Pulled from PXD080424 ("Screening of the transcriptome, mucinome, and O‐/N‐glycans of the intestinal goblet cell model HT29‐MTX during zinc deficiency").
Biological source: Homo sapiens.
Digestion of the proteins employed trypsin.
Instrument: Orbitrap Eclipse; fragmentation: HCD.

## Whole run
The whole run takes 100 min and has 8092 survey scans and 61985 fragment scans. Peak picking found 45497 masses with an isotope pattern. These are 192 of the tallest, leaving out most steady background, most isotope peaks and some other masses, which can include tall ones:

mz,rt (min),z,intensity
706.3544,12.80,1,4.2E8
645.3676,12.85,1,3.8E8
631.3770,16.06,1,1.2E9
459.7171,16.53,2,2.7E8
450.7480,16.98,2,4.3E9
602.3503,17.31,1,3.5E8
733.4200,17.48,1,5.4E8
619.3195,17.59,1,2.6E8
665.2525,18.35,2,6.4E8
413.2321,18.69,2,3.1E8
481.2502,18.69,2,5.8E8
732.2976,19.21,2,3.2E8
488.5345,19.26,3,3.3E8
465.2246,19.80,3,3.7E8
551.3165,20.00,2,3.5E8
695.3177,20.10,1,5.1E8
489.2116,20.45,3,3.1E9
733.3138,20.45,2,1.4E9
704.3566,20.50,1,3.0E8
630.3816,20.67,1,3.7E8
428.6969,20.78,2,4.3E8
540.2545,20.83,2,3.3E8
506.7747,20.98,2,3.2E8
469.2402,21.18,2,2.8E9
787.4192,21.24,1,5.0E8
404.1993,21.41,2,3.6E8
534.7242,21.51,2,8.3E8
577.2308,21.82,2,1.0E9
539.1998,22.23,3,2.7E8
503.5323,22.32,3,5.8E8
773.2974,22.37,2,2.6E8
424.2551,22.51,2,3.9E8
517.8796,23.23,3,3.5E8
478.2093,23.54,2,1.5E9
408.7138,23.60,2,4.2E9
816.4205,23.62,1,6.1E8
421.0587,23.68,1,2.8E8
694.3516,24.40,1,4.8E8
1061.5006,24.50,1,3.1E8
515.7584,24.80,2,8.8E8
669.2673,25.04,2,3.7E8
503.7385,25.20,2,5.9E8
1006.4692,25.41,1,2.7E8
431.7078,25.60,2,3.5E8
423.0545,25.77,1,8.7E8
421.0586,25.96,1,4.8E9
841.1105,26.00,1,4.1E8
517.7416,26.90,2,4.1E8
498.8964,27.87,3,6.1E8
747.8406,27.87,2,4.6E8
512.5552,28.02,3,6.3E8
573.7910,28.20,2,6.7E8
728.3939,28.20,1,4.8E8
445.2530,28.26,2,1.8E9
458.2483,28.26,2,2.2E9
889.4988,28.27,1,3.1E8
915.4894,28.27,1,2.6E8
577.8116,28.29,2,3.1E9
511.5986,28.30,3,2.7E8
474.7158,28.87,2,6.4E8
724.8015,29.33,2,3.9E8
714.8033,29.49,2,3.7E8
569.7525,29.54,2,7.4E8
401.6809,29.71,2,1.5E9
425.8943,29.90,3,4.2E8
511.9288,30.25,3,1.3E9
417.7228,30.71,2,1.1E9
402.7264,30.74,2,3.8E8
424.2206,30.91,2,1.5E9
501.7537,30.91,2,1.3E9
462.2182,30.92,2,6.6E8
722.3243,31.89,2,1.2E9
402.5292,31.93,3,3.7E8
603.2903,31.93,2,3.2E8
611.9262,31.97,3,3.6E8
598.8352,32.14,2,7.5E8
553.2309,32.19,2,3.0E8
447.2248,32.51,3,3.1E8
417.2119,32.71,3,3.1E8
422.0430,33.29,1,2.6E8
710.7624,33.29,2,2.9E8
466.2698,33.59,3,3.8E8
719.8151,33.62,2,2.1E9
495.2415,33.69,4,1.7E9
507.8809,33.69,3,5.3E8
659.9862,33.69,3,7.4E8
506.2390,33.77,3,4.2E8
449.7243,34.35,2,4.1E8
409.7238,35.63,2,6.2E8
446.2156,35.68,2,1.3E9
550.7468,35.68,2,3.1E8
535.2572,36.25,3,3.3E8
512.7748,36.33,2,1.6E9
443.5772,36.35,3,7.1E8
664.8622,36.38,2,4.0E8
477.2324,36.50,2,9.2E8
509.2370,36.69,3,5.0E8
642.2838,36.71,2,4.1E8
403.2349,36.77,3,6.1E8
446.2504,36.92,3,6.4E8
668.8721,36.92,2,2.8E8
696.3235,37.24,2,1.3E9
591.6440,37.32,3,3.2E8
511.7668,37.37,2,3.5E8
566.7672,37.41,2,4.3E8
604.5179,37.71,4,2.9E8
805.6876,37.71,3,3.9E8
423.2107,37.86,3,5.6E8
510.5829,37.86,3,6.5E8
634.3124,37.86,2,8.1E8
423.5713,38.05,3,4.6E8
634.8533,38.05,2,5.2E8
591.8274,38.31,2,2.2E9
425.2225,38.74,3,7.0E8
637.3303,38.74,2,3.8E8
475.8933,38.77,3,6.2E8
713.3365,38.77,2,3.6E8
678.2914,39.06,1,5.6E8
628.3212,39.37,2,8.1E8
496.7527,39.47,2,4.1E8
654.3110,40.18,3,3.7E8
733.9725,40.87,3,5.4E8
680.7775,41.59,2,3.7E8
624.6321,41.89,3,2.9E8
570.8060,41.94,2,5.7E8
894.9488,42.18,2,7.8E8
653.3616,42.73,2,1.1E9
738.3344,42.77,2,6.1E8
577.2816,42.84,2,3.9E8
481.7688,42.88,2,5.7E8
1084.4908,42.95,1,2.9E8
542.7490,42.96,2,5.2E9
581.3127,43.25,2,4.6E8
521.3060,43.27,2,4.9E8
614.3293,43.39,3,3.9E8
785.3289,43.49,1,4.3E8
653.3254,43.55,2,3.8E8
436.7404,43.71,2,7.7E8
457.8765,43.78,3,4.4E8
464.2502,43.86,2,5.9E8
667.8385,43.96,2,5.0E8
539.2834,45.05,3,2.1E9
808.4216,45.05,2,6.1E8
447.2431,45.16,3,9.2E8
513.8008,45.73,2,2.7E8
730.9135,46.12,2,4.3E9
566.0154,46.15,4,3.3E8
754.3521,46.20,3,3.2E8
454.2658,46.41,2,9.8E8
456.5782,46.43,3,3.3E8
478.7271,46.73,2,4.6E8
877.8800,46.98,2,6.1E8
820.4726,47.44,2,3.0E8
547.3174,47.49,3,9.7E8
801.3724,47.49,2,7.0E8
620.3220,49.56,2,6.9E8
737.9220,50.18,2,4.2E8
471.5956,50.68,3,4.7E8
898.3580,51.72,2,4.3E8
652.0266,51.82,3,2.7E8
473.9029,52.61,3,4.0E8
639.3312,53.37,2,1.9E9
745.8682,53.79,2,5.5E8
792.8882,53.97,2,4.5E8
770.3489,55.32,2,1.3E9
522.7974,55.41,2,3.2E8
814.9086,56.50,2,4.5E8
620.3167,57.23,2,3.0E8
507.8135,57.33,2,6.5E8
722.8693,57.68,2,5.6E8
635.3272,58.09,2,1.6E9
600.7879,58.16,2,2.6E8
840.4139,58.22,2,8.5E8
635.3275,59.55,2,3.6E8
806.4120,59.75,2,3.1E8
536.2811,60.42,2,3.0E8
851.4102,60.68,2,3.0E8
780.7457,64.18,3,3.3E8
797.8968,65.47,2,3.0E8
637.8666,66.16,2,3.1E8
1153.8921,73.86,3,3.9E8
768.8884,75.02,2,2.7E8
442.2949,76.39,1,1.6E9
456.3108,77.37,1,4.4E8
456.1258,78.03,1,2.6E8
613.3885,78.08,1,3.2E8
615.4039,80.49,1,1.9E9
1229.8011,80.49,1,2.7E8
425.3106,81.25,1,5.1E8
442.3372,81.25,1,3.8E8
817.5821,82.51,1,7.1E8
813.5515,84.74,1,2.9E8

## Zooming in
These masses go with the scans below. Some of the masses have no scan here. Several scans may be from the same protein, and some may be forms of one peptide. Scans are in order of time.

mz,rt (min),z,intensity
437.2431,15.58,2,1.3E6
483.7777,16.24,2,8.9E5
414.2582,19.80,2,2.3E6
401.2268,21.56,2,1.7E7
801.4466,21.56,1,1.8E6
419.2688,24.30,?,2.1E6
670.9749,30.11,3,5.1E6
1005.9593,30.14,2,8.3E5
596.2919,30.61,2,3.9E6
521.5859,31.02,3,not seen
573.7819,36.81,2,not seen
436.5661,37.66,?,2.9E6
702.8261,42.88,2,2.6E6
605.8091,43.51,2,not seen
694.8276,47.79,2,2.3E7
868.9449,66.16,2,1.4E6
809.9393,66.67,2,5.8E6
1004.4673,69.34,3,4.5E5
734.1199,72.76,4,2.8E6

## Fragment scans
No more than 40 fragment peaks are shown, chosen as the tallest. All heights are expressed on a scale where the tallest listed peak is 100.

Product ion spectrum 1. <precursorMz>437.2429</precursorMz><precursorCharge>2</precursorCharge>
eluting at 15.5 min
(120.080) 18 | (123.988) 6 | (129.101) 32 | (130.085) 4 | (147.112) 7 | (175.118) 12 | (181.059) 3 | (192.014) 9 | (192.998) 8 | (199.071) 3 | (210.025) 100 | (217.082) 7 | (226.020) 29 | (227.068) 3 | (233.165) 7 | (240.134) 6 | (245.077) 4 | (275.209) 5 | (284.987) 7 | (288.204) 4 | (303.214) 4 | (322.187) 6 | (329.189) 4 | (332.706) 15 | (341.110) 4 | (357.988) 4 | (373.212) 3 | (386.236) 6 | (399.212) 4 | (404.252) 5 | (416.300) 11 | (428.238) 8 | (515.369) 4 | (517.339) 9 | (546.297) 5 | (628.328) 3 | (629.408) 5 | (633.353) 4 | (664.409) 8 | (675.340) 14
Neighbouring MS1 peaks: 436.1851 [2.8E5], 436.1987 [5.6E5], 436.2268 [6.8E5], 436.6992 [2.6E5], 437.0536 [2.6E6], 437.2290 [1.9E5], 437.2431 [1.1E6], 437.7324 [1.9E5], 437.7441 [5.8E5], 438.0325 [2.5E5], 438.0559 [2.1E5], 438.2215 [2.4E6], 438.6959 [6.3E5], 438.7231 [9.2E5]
Likeliest peptide: EDNVIRK - 99%
Protein: Integrin alpha-6 (ITGA6, P23229)
Matched peaks: 129.10 y1-18 | 130.09 y1-17 | 147.11 y1 | 217.08 a2 | 227.07 b2-18 | 245.08 b2 | 303.21 y2 | 341.11 b3-18 | 416.30 y3 | 428.24 prec-18(2+) | 515.37 y4 | 629.41 y5

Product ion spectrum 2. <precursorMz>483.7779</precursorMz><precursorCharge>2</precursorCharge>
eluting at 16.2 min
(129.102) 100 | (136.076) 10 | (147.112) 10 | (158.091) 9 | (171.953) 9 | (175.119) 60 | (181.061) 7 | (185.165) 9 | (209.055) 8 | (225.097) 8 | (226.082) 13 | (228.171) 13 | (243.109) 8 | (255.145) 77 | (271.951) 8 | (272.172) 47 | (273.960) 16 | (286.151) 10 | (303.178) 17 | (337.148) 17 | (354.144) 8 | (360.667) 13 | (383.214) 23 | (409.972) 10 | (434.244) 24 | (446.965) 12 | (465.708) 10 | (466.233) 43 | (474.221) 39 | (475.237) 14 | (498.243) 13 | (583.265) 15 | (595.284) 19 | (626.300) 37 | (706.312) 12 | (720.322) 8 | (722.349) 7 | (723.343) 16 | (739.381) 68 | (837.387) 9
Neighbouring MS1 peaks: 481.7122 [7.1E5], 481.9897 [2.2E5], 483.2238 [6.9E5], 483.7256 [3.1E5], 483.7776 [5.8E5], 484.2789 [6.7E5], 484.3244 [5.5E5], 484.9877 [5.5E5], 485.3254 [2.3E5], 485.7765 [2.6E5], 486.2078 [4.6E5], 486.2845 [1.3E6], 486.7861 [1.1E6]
Likeliest peptide: VKIQDAHR - 99%
Protein: WD repeat-containing protein 1 (WDR1, O75083)
Matched peaks: 158.09 y1-17 | 175.12 y1 | 228.17 b2 | 383.21 y3 | 434.24 y7(2+) | 498.24 y4 | 626.30 y5 | 739.38 y6

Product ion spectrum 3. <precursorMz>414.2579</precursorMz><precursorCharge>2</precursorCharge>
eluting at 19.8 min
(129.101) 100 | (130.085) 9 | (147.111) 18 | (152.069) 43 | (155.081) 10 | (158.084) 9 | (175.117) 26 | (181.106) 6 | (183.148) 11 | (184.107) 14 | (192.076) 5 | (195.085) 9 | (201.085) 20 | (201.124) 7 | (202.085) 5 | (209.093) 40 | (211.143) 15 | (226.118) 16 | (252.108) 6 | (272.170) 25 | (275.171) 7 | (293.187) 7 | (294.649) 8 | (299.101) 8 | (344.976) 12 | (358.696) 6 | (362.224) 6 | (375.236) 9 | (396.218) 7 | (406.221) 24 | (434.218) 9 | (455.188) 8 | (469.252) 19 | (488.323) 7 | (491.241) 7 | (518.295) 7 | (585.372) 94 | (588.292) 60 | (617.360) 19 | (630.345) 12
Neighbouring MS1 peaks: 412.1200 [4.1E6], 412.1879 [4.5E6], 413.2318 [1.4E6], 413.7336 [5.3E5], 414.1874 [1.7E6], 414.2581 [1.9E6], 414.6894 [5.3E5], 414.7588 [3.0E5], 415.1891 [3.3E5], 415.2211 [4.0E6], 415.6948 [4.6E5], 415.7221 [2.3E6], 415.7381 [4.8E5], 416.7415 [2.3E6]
Likeliest peptide: NKPLISR - 75%
Protein: Plasma membrane calcium-transporting ATPase 4 (ATP2B4, P23634) (or a close relative), if the peptide is right
Matched peaks: 175.12 y1 | 226.12 b2-17 | 275.17 b5-17(2+) | 293.19 y5(2+) | 375.24 y3 | 488.32 y4 | 585.37 y5

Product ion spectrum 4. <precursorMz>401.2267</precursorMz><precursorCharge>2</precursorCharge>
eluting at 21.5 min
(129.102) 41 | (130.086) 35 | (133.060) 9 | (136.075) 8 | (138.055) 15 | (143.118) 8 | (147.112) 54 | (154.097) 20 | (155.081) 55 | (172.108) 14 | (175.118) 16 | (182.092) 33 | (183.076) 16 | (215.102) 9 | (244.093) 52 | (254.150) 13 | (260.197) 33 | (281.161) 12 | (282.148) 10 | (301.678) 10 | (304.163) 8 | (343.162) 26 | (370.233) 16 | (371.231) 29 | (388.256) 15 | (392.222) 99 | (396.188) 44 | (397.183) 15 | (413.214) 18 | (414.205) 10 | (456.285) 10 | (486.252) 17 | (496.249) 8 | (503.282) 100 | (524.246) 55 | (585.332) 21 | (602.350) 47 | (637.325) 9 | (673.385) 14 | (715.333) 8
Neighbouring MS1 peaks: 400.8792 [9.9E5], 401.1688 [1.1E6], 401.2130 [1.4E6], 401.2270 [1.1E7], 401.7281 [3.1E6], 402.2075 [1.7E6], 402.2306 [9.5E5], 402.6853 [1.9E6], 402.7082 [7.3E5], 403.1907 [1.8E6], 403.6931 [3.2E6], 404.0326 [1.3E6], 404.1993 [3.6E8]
Likeliest peptide: QAVDQIK - 99%
Protein: Ezrin (EZR, P15311)
Matched peaks: 129.10 y1-18 | 130.09 y1-17 | 147.11 y1 | 172.11 a2 | 182.09 b2-18 | 183.08 b2-17 | 215.10 internal-VD | 244.09 internal-DQ | 260.20 y2 | 281.16 b3-18 | 282.15 b3-17 | 301.68 y5(2+) | 343.16 internal-VDQ | 371.23 y3-17 | 388.26 y3 | 392.22 prec-18(2+) | 396.19 b4-18 | 414.21 b4 | 486.25 y4-17 | 503.28 y4 | 524.25 b5-18 | 585.33 y5-17 | 602.35 y5 | 637.33 b6-18 | 673.39 y6

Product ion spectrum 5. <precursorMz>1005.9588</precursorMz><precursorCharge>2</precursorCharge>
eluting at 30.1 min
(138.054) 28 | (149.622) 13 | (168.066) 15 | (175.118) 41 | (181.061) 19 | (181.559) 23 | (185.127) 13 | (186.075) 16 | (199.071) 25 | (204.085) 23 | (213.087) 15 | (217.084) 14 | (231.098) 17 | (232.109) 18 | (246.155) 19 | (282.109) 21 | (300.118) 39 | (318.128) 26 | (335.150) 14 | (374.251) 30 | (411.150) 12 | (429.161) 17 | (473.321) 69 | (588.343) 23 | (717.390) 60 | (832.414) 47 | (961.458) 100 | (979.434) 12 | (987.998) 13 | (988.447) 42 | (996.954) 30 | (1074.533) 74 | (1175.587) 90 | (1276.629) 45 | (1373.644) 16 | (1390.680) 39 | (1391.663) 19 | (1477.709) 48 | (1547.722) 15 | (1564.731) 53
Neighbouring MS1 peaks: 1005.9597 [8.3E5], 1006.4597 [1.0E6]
Likeliest peptide: ESTESSNTTIEDEDVKAR - 99%
Protein: Calcium/calmodulin-dependent protein kinase type II subunit delta (CAMK2D, Q13557)
Matched peaks: 175.12 y1 | 199.07 b2-18 | 213.09 internal-TE-18 | 217.08 b2 | 231.10 internal-TE | 246.16 y2 | 300.12 b3-18 | 318.13 b3 | 374.25 y3 | 429.16 b4-18 | 473.32 y4 | 588.34 y5 | 717.39 y6 | 832.41 y7 | 961.46 y8 | 996.95 prec-18(2+) | 1074.53 y9 | 1175.59 y10 | 1276.63 y11 | 1373.64 y12-17 | 1390.68 y12 | 1477.71 y13 | 1547.72 y14-17 | 1564.73 y14

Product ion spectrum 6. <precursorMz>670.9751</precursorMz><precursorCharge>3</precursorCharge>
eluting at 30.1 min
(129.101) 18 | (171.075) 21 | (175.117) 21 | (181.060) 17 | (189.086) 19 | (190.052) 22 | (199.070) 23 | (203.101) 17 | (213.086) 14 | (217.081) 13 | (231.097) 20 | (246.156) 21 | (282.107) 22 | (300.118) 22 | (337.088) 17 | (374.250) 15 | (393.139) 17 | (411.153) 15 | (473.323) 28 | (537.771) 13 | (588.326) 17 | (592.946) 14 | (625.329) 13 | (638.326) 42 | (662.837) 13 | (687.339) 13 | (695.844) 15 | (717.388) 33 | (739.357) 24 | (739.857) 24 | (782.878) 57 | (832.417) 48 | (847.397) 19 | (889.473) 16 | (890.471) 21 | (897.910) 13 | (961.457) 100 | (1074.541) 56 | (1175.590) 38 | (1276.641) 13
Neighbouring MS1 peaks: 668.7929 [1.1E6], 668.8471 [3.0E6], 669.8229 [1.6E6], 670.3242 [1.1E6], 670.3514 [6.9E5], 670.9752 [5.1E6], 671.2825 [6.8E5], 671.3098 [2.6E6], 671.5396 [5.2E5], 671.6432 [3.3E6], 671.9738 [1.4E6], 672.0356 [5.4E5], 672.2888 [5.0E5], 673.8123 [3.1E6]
Same neutral mass as scan 5, in a different charge state and at about the same time. Recurring here: that scan's y3, y4, y6, y7, y8, y9, y10 and y11.
Likeliest peptide: ESTESSNTTIEDEDVKAR - 99%
Protein: Calcium/calmodulin-dependent protein kinase type II subunit delta (CAMK2D, Q13557)
Matched peaks: 175.12 y1 | 189.09 a2 | 199.07 b2-18 | 203.10 internal-TT | 213.09 internal-TE-18 | 217.08 b2 | 231.10 internal-TE | 246.16 y2 | 300.12 b3-18 | 374.25 y3 | 473.32 y4 | 537.77 y9(2+) | 687.34 y12-17(2+) | 695.84 y12(2+) | 717.39 y6 | 739.36 y13(2+) | 739.86 y13(2+) isotope | 782.88 y14(2+) | 832.42 y7 | 847.40 y15(2+) | 897.91 y16(2+) | 961.46 y8 | 1074.54 y9 | 1175.59 y10 | 1276.64 y11

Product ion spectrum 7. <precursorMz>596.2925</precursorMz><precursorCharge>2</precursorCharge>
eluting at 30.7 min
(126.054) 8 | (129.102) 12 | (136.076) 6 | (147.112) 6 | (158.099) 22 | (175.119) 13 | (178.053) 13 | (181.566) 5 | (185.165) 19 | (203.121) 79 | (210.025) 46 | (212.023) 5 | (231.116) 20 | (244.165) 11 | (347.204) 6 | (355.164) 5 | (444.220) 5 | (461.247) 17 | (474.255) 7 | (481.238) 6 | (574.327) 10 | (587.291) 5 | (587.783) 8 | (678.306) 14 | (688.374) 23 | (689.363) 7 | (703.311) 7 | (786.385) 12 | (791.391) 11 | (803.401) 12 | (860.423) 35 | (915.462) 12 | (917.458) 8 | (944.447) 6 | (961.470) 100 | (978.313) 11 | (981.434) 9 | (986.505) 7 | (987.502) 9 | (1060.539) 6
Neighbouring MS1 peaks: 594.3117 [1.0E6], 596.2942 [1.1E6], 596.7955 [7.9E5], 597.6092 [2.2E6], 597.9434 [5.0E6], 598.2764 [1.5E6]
Likeliest peptide: MVTGDNINTAR - 99%
Protein: Plasma membrane calcium-transporting ATPase 4 (ATP2B4, P23634) (or a close relative)
Matched peaks: 175.12 y1 | 203.12 a2 | 231.12 b2 | 347.20 y3 | 444.22 y4-17 | 461.25 y4 | 481.24 y9(2+) | 574.33 y5 | 587.29 prec-18(2+) | 587.78 prec-17(2+) | 688.37 y6 | 803.40 y7 | 860.42 y8 | 944.45 y9-17 | 961.47 y9 | 1060.54 y10

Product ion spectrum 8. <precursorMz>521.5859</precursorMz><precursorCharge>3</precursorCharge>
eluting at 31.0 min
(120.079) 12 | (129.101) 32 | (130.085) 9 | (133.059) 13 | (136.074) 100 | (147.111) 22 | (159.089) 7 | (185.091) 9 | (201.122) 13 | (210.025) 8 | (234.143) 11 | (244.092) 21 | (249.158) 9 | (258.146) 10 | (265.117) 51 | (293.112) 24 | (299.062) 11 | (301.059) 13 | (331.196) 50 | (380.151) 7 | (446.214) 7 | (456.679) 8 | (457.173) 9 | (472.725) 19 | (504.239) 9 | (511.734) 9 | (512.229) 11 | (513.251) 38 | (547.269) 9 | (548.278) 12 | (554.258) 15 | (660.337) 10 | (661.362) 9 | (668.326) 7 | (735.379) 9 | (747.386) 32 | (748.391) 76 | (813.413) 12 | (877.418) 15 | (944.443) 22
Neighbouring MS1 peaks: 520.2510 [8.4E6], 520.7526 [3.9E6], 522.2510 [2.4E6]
Likeliest peptide: DQVIYPDGREDQK - 90%
Protein: ATP-binding cassette sub-family D member 3 (ABCD3, P28288)
Matched peaks: 129.10 y1-18 | 130.09 y1-17 | 136.07 Y immonium | 147.11 y1 | 244.09 b2 | 258.15 y2-17 | 472.73 y8(2+) | 554.26 y9(2+) | 660.34 y11(2+) | 944.44 y8

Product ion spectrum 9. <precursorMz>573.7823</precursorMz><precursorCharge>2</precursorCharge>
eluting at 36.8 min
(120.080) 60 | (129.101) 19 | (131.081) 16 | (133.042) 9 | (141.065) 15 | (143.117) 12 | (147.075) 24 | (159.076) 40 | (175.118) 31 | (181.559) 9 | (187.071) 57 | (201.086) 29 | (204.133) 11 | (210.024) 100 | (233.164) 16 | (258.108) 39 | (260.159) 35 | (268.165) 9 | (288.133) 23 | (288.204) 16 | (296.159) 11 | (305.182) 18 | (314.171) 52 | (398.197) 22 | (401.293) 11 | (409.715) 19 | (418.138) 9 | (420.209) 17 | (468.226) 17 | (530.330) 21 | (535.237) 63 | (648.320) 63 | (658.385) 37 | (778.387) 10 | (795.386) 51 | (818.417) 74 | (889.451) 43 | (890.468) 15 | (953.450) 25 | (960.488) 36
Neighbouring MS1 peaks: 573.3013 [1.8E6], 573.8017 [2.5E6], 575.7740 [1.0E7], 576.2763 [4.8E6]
Likeliest peptide: GEAAC(cam)QELLR - 99%
Protein: Nucleolar protein 3 (NOL3, O60936)
Matched peaks: 133.04 C(cam) immonium | 159.08 a2 | 175.12 y1 | 187.07 b2 | 258.11 b3 | 288.20 y2 | 401.29 y3 | 409.72 y6(2+) | 418.14 internal-C(cam)QE | 530.33 y4 | 658.39 y5 | 818.42 y6 | 889.45 y7 | 960.49 y8

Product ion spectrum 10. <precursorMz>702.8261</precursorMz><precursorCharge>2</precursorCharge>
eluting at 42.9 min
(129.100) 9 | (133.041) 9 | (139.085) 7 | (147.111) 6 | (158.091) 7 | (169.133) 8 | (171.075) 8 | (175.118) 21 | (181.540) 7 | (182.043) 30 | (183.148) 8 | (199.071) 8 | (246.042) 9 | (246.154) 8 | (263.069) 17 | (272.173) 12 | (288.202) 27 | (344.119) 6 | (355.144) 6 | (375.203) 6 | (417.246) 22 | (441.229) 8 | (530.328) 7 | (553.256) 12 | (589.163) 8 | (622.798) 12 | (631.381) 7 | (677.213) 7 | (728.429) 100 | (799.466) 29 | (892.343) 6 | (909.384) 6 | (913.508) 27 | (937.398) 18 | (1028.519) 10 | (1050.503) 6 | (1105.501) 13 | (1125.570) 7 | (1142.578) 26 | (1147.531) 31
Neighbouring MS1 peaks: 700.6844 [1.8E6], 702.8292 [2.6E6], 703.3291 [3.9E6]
Likeliest peptide: DM(ox)NDNAPTIEIR - 99%
Protein: Protocadherin-1 (PCDH1, Q08174)
Matched peaks: 158.09 y1-17 | 175.12 y1 | 199.07 b2-64 | 263.07 b2 | 288.20 y2 | 344.12 internal-NDN | 417.25 y3 | 530.33 y4 | 631.38 y5 | 677.21 b6 | 728.43 y6 | 799.47 y7 | 913.51 y8 | 1142.58 y10

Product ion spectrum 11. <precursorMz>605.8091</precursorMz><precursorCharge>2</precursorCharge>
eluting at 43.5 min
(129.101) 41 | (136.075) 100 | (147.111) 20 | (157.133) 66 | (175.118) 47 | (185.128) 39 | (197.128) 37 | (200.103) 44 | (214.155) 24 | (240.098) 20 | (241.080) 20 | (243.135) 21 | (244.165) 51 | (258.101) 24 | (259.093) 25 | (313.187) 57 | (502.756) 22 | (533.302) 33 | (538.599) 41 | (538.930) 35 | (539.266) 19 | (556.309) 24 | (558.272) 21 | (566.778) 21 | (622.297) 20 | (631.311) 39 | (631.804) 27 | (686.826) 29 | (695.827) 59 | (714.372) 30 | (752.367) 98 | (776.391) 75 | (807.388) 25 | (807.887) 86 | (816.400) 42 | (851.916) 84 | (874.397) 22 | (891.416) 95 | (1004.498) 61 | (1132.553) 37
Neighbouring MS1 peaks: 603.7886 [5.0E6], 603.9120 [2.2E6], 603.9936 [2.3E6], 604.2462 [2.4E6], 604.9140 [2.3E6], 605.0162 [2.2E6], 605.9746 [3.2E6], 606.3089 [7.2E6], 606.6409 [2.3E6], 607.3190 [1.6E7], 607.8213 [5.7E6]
Likeliest peptide: YGYLNEQVPK - 90%
Protein: Matrix metalloproteinase-28 (MMP28, Q9H239)
Matched peaks: 129.10 y1-18 | 136.08 Y immonium | 147.11 y1 | 244.17 y2 | 714.37 y6
Probably co-isolated: IAQLEEQLDNETKER (3+, m/z 605.97): 175.12 y1 | 185.13 b2 | 313.19 b3 | 533.30 y4 | 776.39 y6 | 891.42 y7 | 1004.50 y8 | 1132.55 y9

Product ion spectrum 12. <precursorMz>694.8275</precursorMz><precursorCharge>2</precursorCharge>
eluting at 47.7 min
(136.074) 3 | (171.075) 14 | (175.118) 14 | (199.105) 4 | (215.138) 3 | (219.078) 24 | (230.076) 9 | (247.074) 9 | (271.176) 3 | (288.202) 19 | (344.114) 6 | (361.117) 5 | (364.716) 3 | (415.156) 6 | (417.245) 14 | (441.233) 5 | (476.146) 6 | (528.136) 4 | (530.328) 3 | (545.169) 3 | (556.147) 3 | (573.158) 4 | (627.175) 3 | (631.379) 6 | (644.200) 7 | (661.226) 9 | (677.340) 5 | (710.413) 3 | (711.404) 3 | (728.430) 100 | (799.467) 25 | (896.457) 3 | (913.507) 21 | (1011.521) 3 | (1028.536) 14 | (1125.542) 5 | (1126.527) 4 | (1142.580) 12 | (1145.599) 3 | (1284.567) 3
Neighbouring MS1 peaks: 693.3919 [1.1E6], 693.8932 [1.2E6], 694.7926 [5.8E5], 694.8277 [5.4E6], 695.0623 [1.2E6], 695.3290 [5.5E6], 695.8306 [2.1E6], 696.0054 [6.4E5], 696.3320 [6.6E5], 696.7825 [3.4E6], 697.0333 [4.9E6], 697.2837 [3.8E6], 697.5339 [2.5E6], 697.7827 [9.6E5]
Relative to scan 10, the neutral mass is about 16.00 Da lighter. Recurring here: scan 10's y2, y3, y4, y5, y6, y7, y8 and y10. Shifted by that mass: that scan's b2 to 247.07, b6 to 661.23.
Likeliest peptide: DMNDNAPTIEIR - 99%
Protein: Protocadherin-1 (PCDH1, Q08174)
Matched peaks: 175.12 y1 | 215.14 internal-TI | 219.08 a2 | 230.08 internal-ND | 247.07 b2 | 271.18 y2-17 | 288.20 y2 | 361.12 b3 | 364.72 y6(2+) | 415.16 internal-NDNA | 417.25 y3 | 441.23 internal-PTIE | 476.15 b4 | 530.33 y4 | 573.16 b5-17 | 631.38 y5 | 644.20 b6-17 | 661.23 b6 | 710.41 y6-18 | 711.40 y6-17 | 728.43 y6 | 799.47 y7 | 913.51 y8 | 1028.54 y9 | 1125.54 y10-17 | 1142.58 y10

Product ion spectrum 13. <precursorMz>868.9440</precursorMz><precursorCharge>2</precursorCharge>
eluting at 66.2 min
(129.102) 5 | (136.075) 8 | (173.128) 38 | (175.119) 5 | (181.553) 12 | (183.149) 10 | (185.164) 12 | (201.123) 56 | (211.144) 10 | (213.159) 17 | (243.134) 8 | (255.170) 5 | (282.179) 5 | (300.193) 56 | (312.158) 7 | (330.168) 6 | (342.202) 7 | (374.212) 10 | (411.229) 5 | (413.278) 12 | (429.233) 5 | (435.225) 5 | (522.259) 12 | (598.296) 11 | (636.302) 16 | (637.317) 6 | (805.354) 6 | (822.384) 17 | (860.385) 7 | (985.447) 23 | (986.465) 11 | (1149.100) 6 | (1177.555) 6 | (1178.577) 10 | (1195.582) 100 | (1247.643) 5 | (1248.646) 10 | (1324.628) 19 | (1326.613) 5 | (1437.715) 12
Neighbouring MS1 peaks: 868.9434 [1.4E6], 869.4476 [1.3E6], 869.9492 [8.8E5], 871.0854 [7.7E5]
Likeliest peptide: SIVLEPIYWNSSNSK - 99%
Protein: Ephrin-B2 (EFNB2, P52799)
Matched peaks: 129.10 y1-18 | 136.08 Y immonium | 173.13 a2 | 201.12 b2 | 282.18 b3-18 | 300.19 b3 | 374.21 internal-PIY | 413.28 b4 | 435.23 y4 | 522.26 y5 | 598.30 y10(2+) | 636.30 y6 | 805.35 y7-17 | 822.38 y7 | 985.45 y8 | 1195.58 y10 | 1324.63 y11 | 1437.72 y12

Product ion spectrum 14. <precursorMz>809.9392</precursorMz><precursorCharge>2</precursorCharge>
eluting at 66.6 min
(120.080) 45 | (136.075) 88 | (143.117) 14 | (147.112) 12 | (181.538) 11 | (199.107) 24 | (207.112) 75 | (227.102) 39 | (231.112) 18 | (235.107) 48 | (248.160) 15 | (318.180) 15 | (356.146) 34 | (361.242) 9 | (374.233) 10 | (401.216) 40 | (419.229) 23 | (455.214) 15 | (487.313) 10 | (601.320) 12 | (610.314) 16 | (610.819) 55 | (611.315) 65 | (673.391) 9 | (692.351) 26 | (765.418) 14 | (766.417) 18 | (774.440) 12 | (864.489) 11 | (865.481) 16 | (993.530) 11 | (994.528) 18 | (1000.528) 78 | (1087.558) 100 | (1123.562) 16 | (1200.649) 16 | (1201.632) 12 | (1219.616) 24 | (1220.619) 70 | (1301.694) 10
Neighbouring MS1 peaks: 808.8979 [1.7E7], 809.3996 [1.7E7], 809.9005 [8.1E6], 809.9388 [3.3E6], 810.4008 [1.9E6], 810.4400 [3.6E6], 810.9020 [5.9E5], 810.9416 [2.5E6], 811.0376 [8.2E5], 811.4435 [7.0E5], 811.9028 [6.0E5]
Likeliest peptide: GLFTISPETGEIQVK - 99%
Protein: Protocadherin-1 (PCDH1, Q08174)
Matched peaks: 120.08 F immonium | 143.12 a2 | 147.11 y1 | 318.18 b3 | 374.23 y3 | 401.22 b4-18 | 419.23 b4 | 673.39 y6 | 774.44 y7 | 1000.53 y9 | 1087.56 y10 | 1200.65 y11 | 1301.69 y12
Probably co-isolated: SFYPEEVSSMVLTK (2+, m/z 808.90): 235.11 b2 | 248.16 y2 | 361.24 y3 | 765.42 y7 | 864.49 y8 | 993.53 y9 | 1219.62 y11

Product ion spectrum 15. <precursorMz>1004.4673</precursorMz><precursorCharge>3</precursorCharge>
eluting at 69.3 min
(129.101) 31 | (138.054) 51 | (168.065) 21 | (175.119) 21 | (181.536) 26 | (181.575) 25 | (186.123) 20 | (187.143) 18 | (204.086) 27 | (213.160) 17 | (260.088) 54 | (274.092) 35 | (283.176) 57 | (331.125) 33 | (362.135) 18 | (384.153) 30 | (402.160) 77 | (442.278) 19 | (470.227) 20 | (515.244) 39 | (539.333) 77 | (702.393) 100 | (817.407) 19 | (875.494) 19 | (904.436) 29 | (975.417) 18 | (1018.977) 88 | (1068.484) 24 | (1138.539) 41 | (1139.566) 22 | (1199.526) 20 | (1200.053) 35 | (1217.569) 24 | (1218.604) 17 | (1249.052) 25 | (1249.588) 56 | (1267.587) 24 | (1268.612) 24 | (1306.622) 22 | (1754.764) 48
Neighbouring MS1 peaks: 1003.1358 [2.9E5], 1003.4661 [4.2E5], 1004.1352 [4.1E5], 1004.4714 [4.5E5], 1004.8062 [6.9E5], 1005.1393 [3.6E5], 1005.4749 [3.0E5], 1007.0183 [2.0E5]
Likeliest peptide: SGDAAIVDM(ox)VPGKPMC(cam)VESFSDYPPLGR - 99%
Protein: Elongation factor 1-alpha 1 (EEF1A1, P68104) (or a close relative)
Matched peaks: 175.12 y1 | 186.12 internal-GK | 213.16 internal-IV | 260.09 b3 | 283.18 internal-PGK | 331.13 b4 | 362.14 internal-VDM(ox) | 384.15 b5-18 | 402.16 b5 | 442.28 y4 | 515.24 b6 | 539.33 y5 | 702.39 y6 | 817.41 y7 | 904.44 y8 | 1018.98 y18(2+) | 1138.54 y10 | 1199.53 y21(2+) | 1249.59 y11-18 | 1267.59 y11 | 1754.76 y15

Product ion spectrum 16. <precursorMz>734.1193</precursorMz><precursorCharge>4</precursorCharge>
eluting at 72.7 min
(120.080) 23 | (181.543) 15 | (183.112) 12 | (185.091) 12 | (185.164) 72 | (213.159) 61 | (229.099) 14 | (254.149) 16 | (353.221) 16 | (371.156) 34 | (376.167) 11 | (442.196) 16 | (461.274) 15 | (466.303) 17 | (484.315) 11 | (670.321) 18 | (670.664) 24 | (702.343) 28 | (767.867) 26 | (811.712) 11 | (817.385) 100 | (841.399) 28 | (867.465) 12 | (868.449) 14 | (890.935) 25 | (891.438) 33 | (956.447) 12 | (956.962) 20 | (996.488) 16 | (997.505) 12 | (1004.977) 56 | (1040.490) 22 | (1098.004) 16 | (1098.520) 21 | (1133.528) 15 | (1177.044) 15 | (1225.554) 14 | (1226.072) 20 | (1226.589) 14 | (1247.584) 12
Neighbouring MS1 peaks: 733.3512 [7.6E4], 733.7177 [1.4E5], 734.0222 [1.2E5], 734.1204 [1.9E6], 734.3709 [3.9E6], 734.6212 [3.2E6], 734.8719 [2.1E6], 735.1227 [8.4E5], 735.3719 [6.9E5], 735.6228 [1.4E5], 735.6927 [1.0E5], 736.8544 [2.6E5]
Likeliest peptide: VIISAPSADAPMFVMGVNHEKYDNSLK - 99%
Protein: Glyceraldehyde-3-phosphate dehydrogenase (GAPDH, P04406)
Matched peaks: 120.08 F immonium | 185.09 internal-PS | 185.16 a2 | 213.16 b2 | 229.10 internal-PM | 371.16 internal-PSAD | 376.17 internal-PMF | 461.27 y4 | 466.30 b5-18 | 484.32 b5 | 670.32 y17(3+) | 702.34 y12(2+) | 767.87 y13(2+) | 817.39 y22(3+) | 867.47 y7 | 890.94 y15(2+) | 891.44 y15(2+) isotope | 956.45 y16(2+) | 996.49 y8 | 1004.98 y17(2+) | 1040.49 y18(2+) | 1098.00 y19(2+) | 1133.53 y20(2+) | 1177.04 y21(2+) | 1225.55 y22(2+) | 1247.58 y10

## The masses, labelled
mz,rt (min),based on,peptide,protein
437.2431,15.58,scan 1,EDNVIRK,ITGA6
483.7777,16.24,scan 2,VKIQDAHR,WDR1
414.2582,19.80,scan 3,NKPLISR (uncertain),"ATP2B4 (or a close relative), if the peptide is right"
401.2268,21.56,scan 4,QAVDQIK,EZR
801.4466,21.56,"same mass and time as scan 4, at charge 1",QAVDQIK,EZR
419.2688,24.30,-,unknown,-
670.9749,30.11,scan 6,ESTESSNTTIEDEDVKAR,CAMK2D
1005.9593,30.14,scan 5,ESTESSNTTIEDEDVKAR,CAMK2D
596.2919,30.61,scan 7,MVTGDNINTAR,ATP2B4 (or a close relative)
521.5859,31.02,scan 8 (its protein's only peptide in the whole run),DQVIYPDGREDQK,ABCD3 (rests on one peptide)
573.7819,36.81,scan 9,GEAAC(cam)QELLR,NOL3
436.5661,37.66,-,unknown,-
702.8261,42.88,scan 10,DM(ox)NDNAPTIEIR,PCDH1
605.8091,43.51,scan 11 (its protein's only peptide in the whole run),YGYLNEQVPK,MMP28 (rests on one peptide)
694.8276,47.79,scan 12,DMNDNAPTIEIR,PCDH1
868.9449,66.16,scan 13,SIVLEPIYWNSSNSK,EFNB2
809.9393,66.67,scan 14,GLFTISPETGEIQVK,PCDH1
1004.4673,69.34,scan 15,SGDAAIVDM(ox)VPGKPMC(cam)VESFSDYPPLGR,EEF1A1 (or a close relative)
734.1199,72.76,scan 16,VIISAPSADAPMFVMGVNHEKYDNSLK,GAPDH

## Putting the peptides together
- Scans 10, 12 and 14: 2 peptides of Protocadherin-1 (PCDH1, Q08174). These scans cover residues 379-390 and 553-567 of its 1060 residues.